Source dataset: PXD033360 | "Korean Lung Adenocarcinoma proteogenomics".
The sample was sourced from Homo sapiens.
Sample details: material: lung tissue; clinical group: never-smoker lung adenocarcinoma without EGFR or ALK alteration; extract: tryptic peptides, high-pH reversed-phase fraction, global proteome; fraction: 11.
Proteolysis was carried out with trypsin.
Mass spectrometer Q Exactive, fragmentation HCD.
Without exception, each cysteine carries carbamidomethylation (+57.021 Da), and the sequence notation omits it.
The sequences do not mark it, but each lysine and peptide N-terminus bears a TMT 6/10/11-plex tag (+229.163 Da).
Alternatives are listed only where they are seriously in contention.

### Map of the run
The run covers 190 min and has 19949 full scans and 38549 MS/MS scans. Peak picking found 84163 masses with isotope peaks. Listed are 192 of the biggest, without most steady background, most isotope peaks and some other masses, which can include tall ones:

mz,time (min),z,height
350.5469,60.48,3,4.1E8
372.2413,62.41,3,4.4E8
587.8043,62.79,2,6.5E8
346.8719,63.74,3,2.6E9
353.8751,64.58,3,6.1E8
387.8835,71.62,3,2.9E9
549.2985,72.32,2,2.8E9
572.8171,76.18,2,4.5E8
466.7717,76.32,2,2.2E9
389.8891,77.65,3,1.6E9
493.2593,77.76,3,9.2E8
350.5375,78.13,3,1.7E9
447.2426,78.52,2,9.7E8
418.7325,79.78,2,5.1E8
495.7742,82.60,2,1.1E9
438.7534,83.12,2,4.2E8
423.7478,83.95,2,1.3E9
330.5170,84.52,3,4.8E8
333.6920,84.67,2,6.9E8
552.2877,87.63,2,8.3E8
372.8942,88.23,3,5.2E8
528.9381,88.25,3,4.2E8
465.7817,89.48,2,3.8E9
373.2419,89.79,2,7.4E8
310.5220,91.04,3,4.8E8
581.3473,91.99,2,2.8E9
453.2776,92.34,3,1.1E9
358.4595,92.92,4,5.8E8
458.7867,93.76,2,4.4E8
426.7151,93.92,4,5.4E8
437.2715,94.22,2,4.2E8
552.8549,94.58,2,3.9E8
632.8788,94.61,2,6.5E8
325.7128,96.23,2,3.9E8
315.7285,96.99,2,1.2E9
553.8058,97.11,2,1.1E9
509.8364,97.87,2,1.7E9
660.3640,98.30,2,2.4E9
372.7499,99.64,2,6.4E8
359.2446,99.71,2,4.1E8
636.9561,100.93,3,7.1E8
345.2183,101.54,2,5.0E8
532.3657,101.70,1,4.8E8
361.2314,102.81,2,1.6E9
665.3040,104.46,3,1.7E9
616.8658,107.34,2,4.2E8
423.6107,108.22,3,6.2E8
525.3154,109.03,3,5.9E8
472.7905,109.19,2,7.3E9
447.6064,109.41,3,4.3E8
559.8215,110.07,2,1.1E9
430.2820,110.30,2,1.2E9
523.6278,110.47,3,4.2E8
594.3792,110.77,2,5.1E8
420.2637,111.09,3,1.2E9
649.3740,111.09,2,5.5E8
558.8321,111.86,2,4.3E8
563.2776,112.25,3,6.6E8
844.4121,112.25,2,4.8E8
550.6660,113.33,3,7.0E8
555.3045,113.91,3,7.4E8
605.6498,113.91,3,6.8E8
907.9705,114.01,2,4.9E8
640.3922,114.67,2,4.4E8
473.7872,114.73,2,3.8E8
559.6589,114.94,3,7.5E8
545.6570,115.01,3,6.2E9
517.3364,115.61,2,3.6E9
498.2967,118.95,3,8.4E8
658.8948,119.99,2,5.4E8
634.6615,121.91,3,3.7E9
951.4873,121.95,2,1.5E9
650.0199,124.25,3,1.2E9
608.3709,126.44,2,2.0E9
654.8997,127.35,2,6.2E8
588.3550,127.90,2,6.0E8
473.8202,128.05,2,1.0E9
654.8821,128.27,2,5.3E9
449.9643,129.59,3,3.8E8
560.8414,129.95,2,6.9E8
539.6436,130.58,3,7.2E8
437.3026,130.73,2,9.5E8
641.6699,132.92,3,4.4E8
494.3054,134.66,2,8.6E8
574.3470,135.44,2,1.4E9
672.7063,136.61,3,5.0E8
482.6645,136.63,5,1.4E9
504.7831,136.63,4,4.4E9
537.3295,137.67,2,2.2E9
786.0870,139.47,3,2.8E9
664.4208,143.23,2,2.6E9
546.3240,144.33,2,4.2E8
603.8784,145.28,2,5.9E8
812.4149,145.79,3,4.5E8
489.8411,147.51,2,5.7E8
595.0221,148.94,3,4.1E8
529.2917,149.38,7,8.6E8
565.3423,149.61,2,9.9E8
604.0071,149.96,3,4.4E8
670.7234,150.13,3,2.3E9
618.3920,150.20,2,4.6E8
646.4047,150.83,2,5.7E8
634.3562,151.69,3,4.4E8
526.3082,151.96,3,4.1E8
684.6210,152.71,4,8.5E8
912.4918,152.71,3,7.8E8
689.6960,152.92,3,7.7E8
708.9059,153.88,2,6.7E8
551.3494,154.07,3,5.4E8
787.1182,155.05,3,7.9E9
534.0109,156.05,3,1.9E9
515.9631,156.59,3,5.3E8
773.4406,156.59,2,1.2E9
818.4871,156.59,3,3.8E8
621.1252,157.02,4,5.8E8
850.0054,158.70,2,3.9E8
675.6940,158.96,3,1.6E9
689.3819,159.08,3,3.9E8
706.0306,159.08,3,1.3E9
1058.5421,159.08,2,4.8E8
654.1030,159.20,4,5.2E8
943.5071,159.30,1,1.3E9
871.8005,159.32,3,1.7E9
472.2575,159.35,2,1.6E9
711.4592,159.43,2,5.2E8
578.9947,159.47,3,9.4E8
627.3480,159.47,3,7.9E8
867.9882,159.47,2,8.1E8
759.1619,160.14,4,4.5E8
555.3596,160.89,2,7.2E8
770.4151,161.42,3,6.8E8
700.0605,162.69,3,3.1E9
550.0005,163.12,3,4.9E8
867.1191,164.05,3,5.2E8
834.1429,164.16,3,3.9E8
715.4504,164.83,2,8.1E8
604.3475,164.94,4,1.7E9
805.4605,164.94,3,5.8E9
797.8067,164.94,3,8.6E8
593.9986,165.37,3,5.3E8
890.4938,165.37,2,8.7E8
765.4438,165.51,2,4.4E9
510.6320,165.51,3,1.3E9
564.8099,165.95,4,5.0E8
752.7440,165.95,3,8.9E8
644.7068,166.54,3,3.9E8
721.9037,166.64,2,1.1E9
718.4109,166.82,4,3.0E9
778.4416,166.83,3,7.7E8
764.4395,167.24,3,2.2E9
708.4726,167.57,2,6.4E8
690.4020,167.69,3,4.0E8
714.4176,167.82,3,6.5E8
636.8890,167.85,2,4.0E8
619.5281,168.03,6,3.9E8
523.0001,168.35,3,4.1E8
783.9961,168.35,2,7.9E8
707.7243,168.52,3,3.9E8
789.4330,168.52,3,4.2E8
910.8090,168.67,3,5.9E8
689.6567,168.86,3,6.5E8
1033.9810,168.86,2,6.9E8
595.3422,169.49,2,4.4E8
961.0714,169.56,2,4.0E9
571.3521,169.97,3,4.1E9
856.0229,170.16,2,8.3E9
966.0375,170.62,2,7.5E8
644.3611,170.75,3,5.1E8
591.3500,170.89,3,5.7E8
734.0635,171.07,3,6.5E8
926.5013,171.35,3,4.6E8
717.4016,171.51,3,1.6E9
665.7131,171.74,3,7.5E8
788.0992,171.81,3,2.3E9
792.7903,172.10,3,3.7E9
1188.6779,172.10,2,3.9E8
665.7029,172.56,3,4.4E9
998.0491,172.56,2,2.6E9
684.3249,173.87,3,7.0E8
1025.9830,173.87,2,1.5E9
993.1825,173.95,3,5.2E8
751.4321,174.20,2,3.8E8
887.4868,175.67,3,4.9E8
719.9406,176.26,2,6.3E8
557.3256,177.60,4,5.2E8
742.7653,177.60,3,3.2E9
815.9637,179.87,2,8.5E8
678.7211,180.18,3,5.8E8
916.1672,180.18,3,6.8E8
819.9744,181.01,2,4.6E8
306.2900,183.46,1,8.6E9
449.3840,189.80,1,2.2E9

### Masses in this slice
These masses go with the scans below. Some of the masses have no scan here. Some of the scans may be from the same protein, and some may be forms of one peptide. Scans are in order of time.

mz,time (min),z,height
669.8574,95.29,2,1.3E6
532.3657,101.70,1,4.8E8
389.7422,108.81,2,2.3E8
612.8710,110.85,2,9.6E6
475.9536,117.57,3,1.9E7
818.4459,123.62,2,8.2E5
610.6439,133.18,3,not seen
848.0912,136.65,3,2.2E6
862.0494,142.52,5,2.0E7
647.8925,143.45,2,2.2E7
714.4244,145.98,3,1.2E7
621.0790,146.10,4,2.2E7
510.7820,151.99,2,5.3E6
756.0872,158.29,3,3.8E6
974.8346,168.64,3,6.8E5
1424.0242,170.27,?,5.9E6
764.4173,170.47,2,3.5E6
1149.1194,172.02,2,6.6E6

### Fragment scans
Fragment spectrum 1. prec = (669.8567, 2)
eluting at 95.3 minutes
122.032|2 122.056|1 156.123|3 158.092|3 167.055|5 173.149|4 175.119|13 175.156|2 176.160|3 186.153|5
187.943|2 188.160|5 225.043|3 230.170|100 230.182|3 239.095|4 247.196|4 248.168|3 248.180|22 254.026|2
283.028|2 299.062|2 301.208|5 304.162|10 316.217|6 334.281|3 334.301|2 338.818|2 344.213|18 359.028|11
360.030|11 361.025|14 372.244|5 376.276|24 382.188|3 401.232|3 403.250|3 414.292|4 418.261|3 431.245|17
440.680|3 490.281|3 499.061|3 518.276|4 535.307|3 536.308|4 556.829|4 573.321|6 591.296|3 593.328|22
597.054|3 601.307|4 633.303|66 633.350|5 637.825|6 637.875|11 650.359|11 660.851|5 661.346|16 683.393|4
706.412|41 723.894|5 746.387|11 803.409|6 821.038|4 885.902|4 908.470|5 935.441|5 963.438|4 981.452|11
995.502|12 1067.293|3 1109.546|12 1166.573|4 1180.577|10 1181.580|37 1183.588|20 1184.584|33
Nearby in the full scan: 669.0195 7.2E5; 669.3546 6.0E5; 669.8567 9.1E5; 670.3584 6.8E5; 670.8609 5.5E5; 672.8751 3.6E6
Peak assignments:
tag ion	230.170
a1	316.217
b1	344.213
y1	376.276
a2	403.250
b2	431.245
a3	490.281
b3	518.276
y2	536.308
y3	593.328
b4	633.303
prec-H2O(2+)	660.851
prec-NH3(2+)	661.346
y4	706.412
b5	746.387
b6	803.409
y6	908.470
a7	935.441
b7	963.438
y7	995.502
Candidate sequences:
  NSSDLGCK: 0.99

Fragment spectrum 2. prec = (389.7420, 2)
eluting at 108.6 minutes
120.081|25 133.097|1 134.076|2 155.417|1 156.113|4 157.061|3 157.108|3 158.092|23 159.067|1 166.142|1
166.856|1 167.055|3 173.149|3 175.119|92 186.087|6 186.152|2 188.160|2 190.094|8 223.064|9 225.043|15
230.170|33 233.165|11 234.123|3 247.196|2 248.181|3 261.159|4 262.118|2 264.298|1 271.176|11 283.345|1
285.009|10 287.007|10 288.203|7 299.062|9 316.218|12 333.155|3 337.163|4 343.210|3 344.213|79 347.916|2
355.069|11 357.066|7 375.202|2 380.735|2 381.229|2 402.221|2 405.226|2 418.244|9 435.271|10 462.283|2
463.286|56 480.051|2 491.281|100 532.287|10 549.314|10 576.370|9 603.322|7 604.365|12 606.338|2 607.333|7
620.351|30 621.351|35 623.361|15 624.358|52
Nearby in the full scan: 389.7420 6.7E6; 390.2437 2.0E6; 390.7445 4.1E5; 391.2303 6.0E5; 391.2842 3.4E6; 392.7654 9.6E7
Peak assignments: none
Candidate sequences: not identified

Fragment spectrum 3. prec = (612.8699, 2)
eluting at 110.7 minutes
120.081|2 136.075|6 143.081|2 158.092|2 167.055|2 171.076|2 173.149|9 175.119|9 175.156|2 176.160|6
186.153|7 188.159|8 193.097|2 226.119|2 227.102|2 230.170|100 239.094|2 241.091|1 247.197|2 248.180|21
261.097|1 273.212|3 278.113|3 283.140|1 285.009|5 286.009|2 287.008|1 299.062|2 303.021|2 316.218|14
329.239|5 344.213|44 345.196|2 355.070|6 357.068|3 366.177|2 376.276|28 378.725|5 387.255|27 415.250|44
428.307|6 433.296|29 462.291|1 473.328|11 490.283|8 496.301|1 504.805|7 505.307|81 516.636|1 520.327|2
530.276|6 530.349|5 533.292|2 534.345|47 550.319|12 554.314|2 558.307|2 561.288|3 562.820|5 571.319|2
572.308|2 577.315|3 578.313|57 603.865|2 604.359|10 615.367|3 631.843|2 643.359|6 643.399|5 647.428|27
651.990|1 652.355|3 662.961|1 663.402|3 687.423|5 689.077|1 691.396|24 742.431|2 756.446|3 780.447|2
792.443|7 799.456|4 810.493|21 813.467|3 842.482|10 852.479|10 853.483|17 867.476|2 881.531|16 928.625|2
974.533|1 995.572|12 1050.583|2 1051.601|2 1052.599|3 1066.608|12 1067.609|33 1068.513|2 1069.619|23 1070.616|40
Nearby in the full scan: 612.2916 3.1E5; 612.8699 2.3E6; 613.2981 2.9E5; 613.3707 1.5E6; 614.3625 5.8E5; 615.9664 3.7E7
Peak assignments:
Imm-Y	136.075
tag ion	230.170
a1	316.218
b1	344.213
y1	376.276
a2	387.255
b2	415.250
y2	433.296
y3	534.345
a3	550.319
b3-NH3	561.288
b3	578.313
prec-H2O(2+)	603.865
prec-NH3(2+)	604.359
y4	647.428
a4	663.402
b4	691.396
b5	792.443
y5	810.493
y6	881.531
Candidate sequences:
  NAYITGK: 0.99

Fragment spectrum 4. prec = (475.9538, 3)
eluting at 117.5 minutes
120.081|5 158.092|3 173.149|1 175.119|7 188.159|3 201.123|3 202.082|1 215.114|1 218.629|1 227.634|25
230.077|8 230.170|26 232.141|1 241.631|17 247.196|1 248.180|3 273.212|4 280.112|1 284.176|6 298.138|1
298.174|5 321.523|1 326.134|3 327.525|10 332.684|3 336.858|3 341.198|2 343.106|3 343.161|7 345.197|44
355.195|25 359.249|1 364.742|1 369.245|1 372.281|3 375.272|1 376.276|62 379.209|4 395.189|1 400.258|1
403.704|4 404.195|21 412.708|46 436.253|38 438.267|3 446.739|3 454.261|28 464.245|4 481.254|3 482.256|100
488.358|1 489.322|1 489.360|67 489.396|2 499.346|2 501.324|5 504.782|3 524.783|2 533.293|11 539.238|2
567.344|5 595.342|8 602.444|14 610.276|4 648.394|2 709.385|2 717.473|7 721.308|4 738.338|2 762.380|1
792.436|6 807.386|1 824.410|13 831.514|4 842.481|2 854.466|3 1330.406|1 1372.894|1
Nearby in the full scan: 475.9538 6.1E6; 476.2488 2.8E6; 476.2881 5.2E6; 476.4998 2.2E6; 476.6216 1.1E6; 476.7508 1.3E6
Peak assignments:
int. ND-CO	202.082
int. ND	230.077
tag ion	230.170
b2(2+)	241.631
b3(2+)	298.174
int. IND	343.161
b1	345.197
b4(2+)	355.195
y1-NH3	359.249
y1	376.276
b5-H2O(2+)	403.704
b5-NH3(2+)	404.195
b5(2+)	412.708
a2	454.261
b2-H2O	464.245
b2	482.256
y2	489.360
a3	567.344
b3	595.342
y3	602.444
b4	709.385
y4	717.473
b5-NH3	807.386
b5	824.410
y5	831.514
Candidate sequences:
  DHINDIIK: 0.99
Probable co-eluting peptide: RLWADHGVQACFGR [z=4] - y1 175.119, y2 232.141, y3 379.209, y4 539.238, y5 610.276, y6 738.338

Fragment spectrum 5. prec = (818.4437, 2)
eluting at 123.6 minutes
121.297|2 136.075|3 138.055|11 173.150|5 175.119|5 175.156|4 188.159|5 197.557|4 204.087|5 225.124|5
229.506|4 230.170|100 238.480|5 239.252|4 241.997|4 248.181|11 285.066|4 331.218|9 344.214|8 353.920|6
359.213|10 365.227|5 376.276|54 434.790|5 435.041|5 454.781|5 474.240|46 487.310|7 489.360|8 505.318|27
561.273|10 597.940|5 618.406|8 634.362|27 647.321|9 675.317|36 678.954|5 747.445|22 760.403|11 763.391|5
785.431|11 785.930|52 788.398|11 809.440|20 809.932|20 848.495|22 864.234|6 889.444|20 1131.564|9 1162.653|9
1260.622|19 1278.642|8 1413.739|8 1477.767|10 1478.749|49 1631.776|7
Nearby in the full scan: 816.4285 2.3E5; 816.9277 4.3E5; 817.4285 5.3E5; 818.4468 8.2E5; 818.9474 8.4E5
Peak assignments:
tag ion	230.170
a1	331.218
b1	359.213
y1	376.276
b2	474.240
y2-H2O	487.310
y2	505.318
b3	561.273
y3	634.362
a4	647.321
b4	675.317
y4	747.445
a5	760.403
b5	788.398
prec-H2O(2+)	809.440
prec-NH3(2+)	809.932
y5	848.495
b6	889.444
b8	1131.564
y8	1162.653
b9	1260.622
Candidate sequences:
  EDSNLTLQ(+0.98)EK: 0.99

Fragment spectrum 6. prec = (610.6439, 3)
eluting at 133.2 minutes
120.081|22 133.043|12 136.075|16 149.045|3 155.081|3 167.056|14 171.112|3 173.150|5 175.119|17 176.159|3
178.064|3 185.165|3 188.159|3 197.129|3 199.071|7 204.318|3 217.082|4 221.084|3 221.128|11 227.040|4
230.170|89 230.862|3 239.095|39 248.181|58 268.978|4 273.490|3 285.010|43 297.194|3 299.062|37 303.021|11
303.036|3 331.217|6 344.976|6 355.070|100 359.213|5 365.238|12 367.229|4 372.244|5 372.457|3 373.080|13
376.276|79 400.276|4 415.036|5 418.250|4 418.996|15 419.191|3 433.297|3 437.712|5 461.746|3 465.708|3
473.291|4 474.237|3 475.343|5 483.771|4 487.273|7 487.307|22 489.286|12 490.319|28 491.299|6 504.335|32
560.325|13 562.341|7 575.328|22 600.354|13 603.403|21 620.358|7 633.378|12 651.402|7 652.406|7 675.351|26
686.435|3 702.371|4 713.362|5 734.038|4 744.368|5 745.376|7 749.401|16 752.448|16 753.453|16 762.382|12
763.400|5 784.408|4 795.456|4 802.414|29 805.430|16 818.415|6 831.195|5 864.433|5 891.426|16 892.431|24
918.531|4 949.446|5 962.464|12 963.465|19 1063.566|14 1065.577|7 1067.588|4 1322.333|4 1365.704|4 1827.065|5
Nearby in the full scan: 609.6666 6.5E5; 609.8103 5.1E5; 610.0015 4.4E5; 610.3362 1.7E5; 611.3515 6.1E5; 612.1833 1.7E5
Peak assignments:
tag ion	230.170
a1	331.217
b1	359.213
y1	376.276
y2-NH3	473.291
b2	487.273
y2	490.319
b3	600.354
y3	603.403
b5-H2O	784.408
b5	802.414
b6	949.446
Candidate sequences:
  EQLSDM(+15.99)MM(+15.99)INK: 0.55
  EQLSDM(+15.99)M(+15.99)MINK: 0.40
Localization is not certain.

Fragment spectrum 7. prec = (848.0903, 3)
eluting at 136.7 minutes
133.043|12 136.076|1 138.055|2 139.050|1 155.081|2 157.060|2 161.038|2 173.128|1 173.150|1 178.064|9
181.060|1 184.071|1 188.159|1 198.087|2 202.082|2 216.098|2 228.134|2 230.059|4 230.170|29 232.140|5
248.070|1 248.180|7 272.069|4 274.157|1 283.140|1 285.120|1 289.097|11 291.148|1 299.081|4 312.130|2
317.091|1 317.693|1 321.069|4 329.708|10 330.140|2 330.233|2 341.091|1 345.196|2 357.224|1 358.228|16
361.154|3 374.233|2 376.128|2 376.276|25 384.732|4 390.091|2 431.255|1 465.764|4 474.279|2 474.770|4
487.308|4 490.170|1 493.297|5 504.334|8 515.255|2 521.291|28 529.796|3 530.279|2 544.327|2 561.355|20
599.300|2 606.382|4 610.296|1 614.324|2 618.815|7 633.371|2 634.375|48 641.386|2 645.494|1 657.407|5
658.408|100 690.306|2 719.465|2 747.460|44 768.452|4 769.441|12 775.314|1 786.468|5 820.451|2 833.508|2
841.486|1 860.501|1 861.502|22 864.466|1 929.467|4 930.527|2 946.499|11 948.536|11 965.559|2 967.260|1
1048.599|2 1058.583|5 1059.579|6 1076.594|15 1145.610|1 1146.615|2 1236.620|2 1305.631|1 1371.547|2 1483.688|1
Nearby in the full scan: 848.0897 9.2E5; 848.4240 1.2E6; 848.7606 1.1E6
Peak assignments:
Imm-C(cam)	133.043
Imm-Y	136.076
int. PG	155.081
int. NS-H2O	184.071
int. SQ-H2O	198.087
int. NS	202.082
int. SQ	216.098
int. IN	228.134
int. CS-H2O	230.059
tag ion	230.170
int. CS	248.070
int. QPG	283.140
int. QC	289.097
int. NSQ-H2O	312.130
int. CC	321.069
y4(2+)	329.708
int. NSQ	330.140
a1	330.233
b1	358.228
int. CSL	361.154
int. SQC	376.128
y1	376.276
y2-NH3	487.308
int. NSQC	490.170
a2	493.297
y2	504.334
b2	521.291
y3-NH3	544.327
y3	561.355
a3	606.382
b3	634.375
y4-NH3	641.386
y4	658.408
a4	719.465
b4	747.460
y5-NH3	769.441
y5	786.468
a5	833.508
b5	861.502
y6-NH3	929.467
b6-H2O	930.527
y6	946.499
b6	948.536
a7	1048.599
b7-H2O	1058.583
y7	1059.579
b7	1076.594
y8	1146.615
b8	1236.620
b10	1483.688
Candidate sequences:
  QYLINSQCCSLCQPGQK: 0.99

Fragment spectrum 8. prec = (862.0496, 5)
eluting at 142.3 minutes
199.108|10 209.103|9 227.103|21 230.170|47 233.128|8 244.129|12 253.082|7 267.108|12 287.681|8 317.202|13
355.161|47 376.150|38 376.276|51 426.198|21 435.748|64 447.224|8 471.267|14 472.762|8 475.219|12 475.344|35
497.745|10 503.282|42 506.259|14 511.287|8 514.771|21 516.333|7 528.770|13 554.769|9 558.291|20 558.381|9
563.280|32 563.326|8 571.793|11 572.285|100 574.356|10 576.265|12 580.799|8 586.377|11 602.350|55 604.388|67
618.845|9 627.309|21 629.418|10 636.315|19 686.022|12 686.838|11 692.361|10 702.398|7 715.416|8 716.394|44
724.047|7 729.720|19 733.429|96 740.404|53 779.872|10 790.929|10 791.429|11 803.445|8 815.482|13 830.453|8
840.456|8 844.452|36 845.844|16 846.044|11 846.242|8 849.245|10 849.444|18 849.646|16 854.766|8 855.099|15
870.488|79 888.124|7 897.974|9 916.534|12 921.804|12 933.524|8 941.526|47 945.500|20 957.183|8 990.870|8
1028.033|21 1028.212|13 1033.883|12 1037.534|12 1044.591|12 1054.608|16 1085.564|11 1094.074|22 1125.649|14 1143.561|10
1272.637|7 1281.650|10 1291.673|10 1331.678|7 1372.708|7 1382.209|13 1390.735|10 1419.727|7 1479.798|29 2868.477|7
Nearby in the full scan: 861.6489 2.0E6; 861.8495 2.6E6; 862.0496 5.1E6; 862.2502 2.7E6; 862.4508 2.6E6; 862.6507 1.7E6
Peak assignments:
int. TP	199.108
int. AH	209.103
int. PE	227.103
tag ion	230.170
int. HE	267.108
b1	317.202
int. PEQ	355.161
int. PYD	376.150
y1	376.276
int. PEQA	426.198
y5(2+)	435.748
y6(2+)	471.267
int. PYDV	475.219
y2	475.344
b2	503.282
int. ASK	516.333
int. SKL	558.381
y8(2+)	563.326
a3	574.356
int. PYDVT	576.265
y3-H2O	586.377
b3	602.350
y3	604.388
y9-NH3(2+)	618.845
int. ASKL	629.418
y4-H2O	715.416
b4	716.394
y4	733.429
y11(2+)	740.404
y12(2+)	790.929
y12(2+) 13C	791.429
y13(2+)	840.456
b5	844.452
y5	870.488
y14(2+)	897.974
y6	941.526
y22(3+)	957.183
y23(3+)	990.870
y16(2+)	1028.033
y7	1054.608
y8	1125.649
b8-CH4SO	1143.561
y11	1479.798
Candidate sequences:
  SWVNQM(+15.99)ESQTGEASKLPYDVTPEQALAHEEVK at M+1: 0.90

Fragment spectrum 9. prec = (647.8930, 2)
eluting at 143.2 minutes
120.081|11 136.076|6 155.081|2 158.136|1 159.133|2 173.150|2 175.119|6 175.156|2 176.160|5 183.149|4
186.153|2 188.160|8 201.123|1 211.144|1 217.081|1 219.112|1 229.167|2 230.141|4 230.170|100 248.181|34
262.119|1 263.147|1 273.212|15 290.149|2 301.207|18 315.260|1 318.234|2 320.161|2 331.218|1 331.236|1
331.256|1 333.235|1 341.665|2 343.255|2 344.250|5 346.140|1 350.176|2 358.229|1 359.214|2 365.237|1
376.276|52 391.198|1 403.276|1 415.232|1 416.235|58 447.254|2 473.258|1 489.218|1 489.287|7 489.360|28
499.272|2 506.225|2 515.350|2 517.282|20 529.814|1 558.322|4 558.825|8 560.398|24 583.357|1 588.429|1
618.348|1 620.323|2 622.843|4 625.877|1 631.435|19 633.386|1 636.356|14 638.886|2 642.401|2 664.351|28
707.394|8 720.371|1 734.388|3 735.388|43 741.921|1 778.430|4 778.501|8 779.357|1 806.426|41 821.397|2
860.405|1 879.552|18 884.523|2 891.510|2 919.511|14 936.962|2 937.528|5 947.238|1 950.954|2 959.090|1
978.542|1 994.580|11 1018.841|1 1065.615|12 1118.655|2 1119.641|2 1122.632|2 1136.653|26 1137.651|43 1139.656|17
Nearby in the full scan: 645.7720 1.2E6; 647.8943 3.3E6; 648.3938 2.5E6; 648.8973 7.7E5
Peak assignments:
Imm-F	120.081
int. DT	217.081
int. FA	219.112
tag ion	230.170
a1	273.212
int. FAA	290.149
b1	301.207
int. TFA	320.161
y1	376.276
int. TFAA	391.198
b2	416.235
a3	489.287
y2	489.360
b3-H2O	499.272
b3	517.282
y3	560.398
y4	631.435
a4	636.356
prec-H2O(2+)	638.886
b4	664.351
a5	707.394
b5	735.388
a6	778.430
y5	778.501
b6	806.426
y6	879.552
a7	891.510
b7	919.511
y7	994.580
Candidate sequences:
  ADTFAALK: 0.99

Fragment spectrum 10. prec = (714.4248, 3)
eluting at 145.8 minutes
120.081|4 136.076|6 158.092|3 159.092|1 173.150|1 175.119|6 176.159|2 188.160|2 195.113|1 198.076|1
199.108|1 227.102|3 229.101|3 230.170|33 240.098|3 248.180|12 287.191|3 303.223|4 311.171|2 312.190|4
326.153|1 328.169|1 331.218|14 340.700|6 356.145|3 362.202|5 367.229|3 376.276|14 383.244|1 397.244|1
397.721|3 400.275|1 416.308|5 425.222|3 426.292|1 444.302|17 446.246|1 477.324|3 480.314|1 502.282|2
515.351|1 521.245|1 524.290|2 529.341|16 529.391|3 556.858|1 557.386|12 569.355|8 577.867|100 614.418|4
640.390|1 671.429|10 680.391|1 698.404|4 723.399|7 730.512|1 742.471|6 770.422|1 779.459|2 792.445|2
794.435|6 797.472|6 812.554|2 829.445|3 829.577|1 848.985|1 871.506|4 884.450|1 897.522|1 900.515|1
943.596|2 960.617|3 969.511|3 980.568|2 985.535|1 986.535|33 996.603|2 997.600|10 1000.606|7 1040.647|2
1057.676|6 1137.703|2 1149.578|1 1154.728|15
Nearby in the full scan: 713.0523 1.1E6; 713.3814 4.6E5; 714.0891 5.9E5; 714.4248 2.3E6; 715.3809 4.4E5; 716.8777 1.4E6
Peak assignments:
int. PP	195.113
int. PM	229.101
tag ion	230.170
a1	303.223
int. PPM	326.153
int. PMV	328.169
b1	331.218
y1	376.276
a2	416.308
int. PPMV	425.222
b2-H2O	426.292
b2	444.302
y2-NH3	515.351
int. PPMVV	524.290
y7(2+)	529.341
a3	529.391
b3	557.386
y8-NH3(2+)	569.355
y8(2+)	577.867
y3-NH3	614.418
b4	671.429
y4	730.512
b5	742.471
y12(2+)	792.445
y5-NH3	812.554
y5	829.577
y13(2+)	848.985
b6	871.506
y6-NH3	943.596
y6	960.617
b7-NH3	969.511
b7	986.535
y7-NH3	1040.647
y7	1057.676
y8-NH3	1137.703
y8	1154.728
Candidate sequences:
  TLINAEDPPMVVVRK at M+1: 0.99

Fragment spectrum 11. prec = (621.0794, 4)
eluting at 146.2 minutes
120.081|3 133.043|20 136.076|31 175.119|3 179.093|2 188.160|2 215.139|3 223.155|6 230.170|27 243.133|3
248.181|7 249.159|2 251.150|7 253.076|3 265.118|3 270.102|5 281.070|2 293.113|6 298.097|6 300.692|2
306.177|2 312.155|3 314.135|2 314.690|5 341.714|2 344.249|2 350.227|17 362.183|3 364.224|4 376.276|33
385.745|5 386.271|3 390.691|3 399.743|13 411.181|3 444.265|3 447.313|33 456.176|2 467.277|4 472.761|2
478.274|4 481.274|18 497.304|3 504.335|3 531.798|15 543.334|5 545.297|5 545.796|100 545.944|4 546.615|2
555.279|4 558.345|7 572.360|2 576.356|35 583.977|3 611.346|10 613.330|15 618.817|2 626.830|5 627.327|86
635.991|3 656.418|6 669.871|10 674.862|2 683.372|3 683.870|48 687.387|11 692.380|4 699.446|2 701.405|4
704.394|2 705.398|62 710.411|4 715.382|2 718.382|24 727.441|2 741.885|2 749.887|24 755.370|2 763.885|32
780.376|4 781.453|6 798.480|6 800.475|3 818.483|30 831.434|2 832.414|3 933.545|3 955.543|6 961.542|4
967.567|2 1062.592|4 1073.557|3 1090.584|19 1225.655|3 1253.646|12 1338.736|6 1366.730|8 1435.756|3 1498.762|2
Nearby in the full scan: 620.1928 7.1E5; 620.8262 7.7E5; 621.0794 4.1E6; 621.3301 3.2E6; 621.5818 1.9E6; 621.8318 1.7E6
Peak assignments:
Imm-C(cam)	133.043
Imm-Y	136.076
int. LE-CO	215.139
int. HL-CO	223.155
tag ion	230.170
int. LE	243.133
int. HL	251.150
int. YE-CO	265.118
int. CH-CO	270.102
int. YE	293.113
int. CH	298.097
b3-NH3(2+)	306.177
b3(2+)	314.690
b4(2+)	364.224
y1	376.276
b1	386.271
b5(2+)	399.743
int. LCH	411.181
y2	447.313
int. YEY	456.176
b6-NH3(2+)	472.761
y6(2+)	478.274
b6(2+)	481.274
b2-NH3	497.304
b7(2+)	545.796
b11(3+)	555.279
y3-H2O	558.345
y3	576.356
b3-NH3	611.346
b8-NH3(2+)	618.817
b8(2+)	627.327
b13(3+)	635.991
b9-H2O(2+)	674.862
b9(2+)	683.870
y4-H2O	687.387
a4	699.446
y4	705.398
b4-NH3	710.411
b4	727.441
b10-NH3(2+)	755.370
b10(2+)	763.885
b5-NH3	781.453
b5	798.480
y5-H2O	800.475
y5	818.483
b11(2+)	832.414
a6	933.545
y6	955.543
b6	961.542
a7	1062.592
b7-NH3	1073.557
b7	1090.584
a8	1225.655
b8	1253.646
a9	1338.736
b9	1366.730
Candidate sequences:
  RQNVAYEYLCHLEEAK: 0.99

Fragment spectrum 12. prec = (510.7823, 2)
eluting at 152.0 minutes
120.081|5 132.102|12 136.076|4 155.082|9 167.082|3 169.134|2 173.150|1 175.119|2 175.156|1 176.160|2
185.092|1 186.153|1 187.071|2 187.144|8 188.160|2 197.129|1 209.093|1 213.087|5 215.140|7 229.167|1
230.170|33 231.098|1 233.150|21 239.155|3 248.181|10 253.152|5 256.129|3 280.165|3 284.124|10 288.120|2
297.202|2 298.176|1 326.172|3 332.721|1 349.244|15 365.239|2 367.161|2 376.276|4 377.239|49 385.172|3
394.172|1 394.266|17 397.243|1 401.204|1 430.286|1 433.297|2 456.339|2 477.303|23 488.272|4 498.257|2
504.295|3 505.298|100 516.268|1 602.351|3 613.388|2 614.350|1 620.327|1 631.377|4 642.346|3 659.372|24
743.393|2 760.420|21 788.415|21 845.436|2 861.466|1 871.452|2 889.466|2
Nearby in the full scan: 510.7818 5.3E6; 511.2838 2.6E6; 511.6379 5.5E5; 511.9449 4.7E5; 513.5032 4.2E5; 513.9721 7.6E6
Peak assignments:
Imm-F	120.081
y1	132.102
int. PG	155.082
int. GE	187.071
int. ET-H2O	213.087
y2-H2O	215.140
tag ion	230.170
int. ET	231.098
y2	233.150
int. PGE	284.124
int. GET	288.120
a1	349.244
b1	377.239
int. PGET	385.172
y4-H2O	401.204
a2	477.303
b2-NH3	488.272
y5-H2O	498.257
b2	505.298
y5	516.268
b3	602.351
a4	631.377
b4-NH3	642.346
b4	659.372
a5	760.420
b5	788.415
a6	861.466
b6-H2O	871.452
b6	889.466
Candidate sequences:
  FQPGETL: 0.98

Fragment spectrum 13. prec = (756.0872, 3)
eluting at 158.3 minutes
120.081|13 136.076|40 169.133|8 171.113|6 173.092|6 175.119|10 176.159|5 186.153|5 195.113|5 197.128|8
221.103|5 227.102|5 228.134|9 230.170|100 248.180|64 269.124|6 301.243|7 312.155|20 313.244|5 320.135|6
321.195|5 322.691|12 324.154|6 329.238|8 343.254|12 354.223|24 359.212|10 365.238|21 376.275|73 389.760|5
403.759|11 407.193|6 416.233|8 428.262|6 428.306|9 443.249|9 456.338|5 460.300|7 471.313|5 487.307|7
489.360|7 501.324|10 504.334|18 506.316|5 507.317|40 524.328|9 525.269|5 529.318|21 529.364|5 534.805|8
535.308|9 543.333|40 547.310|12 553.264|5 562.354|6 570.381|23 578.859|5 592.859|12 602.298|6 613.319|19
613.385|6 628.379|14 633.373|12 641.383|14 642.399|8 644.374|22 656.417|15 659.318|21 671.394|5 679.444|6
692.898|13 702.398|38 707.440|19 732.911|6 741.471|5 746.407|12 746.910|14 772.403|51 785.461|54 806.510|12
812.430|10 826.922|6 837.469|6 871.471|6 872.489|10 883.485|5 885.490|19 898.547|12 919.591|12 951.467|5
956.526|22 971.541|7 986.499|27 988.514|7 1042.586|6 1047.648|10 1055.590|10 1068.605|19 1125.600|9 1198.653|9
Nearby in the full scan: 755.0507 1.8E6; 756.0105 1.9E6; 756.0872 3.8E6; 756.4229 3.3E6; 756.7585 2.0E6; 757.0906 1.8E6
Peak assignments:
tag ion	230.170
a1	301.243
int. PVD	312.155
y3(2+)	322.691
b1	329.238
y1	376.275
b2	428.306
y2	507.317
y7(2+)	534.805
y7(2+) 13C	535.308
b3	543.333
y3	644.374
b4	656.417
b5	785.461
b14-H2O(2+)	871.471
y5	872.489
b6	898.547
y7	1068.605
b9	1198.653
Candidate sequences:
  VVDIELNGEPVDLHMK: 0.99

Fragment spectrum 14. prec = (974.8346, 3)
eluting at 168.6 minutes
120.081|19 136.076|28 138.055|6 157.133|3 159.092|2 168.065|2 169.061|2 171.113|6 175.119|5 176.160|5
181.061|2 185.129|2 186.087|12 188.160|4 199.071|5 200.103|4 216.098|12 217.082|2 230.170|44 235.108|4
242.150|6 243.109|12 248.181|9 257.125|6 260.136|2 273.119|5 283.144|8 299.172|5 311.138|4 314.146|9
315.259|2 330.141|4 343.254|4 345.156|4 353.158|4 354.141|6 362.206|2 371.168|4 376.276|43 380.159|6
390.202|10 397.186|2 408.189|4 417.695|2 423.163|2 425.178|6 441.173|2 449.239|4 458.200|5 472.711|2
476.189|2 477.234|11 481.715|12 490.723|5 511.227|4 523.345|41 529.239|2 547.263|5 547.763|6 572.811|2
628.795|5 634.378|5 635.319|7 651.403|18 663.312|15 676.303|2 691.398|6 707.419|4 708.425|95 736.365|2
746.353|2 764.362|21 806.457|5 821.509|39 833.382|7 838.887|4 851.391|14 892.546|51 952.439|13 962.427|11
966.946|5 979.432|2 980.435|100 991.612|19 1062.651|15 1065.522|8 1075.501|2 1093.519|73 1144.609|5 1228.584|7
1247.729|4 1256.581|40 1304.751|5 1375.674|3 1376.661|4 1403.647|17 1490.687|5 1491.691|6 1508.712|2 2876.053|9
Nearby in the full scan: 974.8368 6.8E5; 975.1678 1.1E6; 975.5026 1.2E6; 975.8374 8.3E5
Peak assignments:
Imm-F	120.081
Imm-Y	136.076
int. AI-CO	157.133
Imm-W	159.092
int. AV	171.113
int. AI	185.129
int. QG	186.087
int. SE-H2O	199.071
int. QA	200.103
int. SQ	216.098
int. SE	217.082
tag ion	230.170
int. FS	235.108
int. AVA	242.150
int. QGG	243.109
int. GQA	257.125
int. SQG	273.119
int. YF-CO	283.144
int. QAV	299.172
int. YF	311.138
int. GGQA	314.146
int. SQGG	330.141
a1	362.206
int. QGGQ	371.168
y1	376.276
b1	390.202
a2	449.239
b2	477.234
y2	523.345
y3-NH3	634.378
a3	635.319
y3	651.403
b3	663.312
y4-NH3	691.398
y4	708.425
a4	736.365
b4-H2O	746.353
b4	764.362
y5	821.509
b5-H2O	833.382
b5	851.391
y6	892.546
a6	952.439
b6-H2O	962.427
b6	980.435
y7	991.612
y8	1062.651
a7	1065.522
b7-H2O	1075.501
b7	1093.519
a8	1228.584
y10	1247.729
b8	1256.581
y11	1304.751
b9	1403.647
b10	1490.687
b10 13C	1491.691
Candidate sequences:
  CSWTSEIYFSQGGQAVAIGQFK: 0.99

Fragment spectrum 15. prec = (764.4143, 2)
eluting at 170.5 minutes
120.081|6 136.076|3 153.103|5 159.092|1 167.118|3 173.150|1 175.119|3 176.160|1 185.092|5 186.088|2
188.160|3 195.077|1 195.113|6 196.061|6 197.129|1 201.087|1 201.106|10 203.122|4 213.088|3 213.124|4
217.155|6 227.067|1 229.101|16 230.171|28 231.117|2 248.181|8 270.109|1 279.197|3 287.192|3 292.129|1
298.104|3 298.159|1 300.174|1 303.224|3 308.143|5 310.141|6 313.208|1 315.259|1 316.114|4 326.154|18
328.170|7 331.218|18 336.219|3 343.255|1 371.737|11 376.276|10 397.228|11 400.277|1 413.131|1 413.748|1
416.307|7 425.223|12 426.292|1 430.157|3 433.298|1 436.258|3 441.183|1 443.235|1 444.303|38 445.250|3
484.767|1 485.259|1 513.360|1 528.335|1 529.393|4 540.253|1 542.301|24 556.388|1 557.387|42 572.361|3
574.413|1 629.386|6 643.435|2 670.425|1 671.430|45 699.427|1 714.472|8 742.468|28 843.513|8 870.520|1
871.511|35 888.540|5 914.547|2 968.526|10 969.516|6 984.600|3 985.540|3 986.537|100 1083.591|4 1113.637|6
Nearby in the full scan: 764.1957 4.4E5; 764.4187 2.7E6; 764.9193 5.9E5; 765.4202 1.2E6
Peak assignments:
int. PP-CO	167.118
int. DP-CO	185.092
int. NA	186.088
int. PP	195.113
int. AE	201.087
int. PM-CO	201.106
int. MV-CO	203.122
int. DP	213.088
y2	217.155
int. PM	229.101
tag ion	230.171
int. MV	231.117
int. AED-H2O	298.104
a1	303.224
int. DPP	310.141
int. AED	316.114
int. PPM	326.154
int. PMV	328.170
b1	331.218
a2	416.307
int. PPMV	425.223
b2-H2O	426.292
int. NAED	430.157
int. DPPM	441.183
b2	444.303
y4	445.250
a3	529.393
y5	542.301
b3	557.387
a4	643.435
b4	671.430
a5	714.472
b5	742.468
a6	843.513
b6	871.511
b7-H2O	968.526
b7-NH3	969.516
b7	986.537
b8	1083.591
Candidate sequences:
  TLINAEDPPMVV: 0.99

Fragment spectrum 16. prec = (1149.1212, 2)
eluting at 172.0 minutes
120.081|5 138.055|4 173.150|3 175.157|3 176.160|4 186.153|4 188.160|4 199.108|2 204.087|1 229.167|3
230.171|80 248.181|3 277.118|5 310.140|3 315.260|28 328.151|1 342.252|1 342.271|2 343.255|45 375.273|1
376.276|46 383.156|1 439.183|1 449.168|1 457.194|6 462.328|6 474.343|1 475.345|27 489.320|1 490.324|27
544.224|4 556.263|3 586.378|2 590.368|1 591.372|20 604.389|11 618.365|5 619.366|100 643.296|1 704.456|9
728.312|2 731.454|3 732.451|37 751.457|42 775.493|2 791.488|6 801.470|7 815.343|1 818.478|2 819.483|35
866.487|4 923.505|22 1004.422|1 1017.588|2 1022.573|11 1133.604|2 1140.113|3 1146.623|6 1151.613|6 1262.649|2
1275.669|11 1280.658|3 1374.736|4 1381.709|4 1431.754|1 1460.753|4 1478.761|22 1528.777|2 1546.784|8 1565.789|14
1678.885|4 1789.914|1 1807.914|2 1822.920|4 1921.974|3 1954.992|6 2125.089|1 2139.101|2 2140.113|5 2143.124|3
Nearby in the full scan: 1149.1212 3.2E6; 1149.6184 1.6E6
Peak assignments:
Imm-F	120.081
int. PT	199.108
tag ion	230.171
int. FE	277.118
int. PTE-H2O	310.140
a1	315.260
int. PTE	328.151
b1	343.255
y1	376.276
int. GDFE	449.168
int. PTEE	457.194
a2	462.328
y2	475.345
b2	490.324
int. PTEEV	556.263
y3-H2O	586.378
a3	591.372
y3	604.389
b3	619.366
a4	704.456
b4	732.451
y4	751.457
a5	791.488
b5-H2O	801.470
b5	819.483
y5	866.487
y6	923.505
b7	1017.588
y7	1022.573
y8-H2O	1133.604
prec-H2O(2+)	1140.113
b8	1146.623
y8	1151.613
y9-H2O	1262.649
b9	1275.669
y9	1280.658
b10	1374.736
y10	1381.709
b11	1431.754
y11-H2O	1460.753
y11	1478.761
b12-H2O	1528.777
b12	1546.784
y12	1565.789
y13	1678.885
y14-H2O	1789.914
y14	1807.914
b15	1921.974
y15	1954.992
Candidate sequences:
  IFEISPTEEVGDFEVK: 0.99

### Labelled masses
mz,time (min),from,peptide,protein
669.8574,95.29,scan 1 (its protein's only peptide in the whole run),NSSDLGCK,MRGBP (rests on one peptide)
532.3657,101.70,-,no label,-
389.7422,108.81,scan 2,no label,-
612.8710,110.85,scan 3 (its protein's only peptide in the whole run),NAYITGK,SRD5A3 (rests on one peptide)
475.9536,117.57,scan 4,DHINDIIK,IQGAP1
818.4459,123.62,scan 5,EDSNLTLQ(+0.98)EK,IQGAP1
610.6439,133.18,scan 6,EQLSDM(+15.99)MM(+15.99)INK (site uncertain),IQGAP1
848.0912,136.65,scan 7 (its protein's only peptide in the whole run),QYLINSQCCSLCQPGQK,CD40 (rests on one peptide)
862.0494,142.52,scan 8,SWVNQM(+15.99)ESQTGEASKLPYDVTPEQALAHEEVK at M+1,IQGAP1
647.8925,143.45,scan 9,ADTFAALK,IQGAP1
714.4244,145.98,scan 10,TLINAEDPPMVVVRK at M+1,IQGAP1
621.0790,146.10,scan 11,RQNVAYEYLCHLEEAK,IQGAP1
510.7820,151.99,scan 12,FQPGETL,IQGAP1
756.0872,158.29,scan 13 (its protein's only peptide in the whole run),VVDIELNGEPVDLHMK,LPIN3 (rests on one peptide)
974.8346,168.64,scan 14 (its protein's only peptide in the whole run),CSWTSEIYFSQGGQAVAIGQFK,VSIG1 (rests on one peptide)
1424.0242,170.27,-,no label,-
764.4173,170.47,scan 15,TLINAEDPPMVV,IQGAP1
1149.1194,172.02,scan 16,IFEISPTEEVGDFEVK,IQGAP1

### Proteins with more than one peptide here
- Scans 4, 5, 6, 8, 9, 10, 11, 12, 15 and 16: 10 peptides of Ras GTPase-activating-like protein IQGAP1 (IQGAP1, P46940). These scans cover residues 36-51, 234-241, 834-841, 857-871, 943-953, 1097-1128, 1398-1404, 1446-1455 and 1589-1604 of its 1657 residues.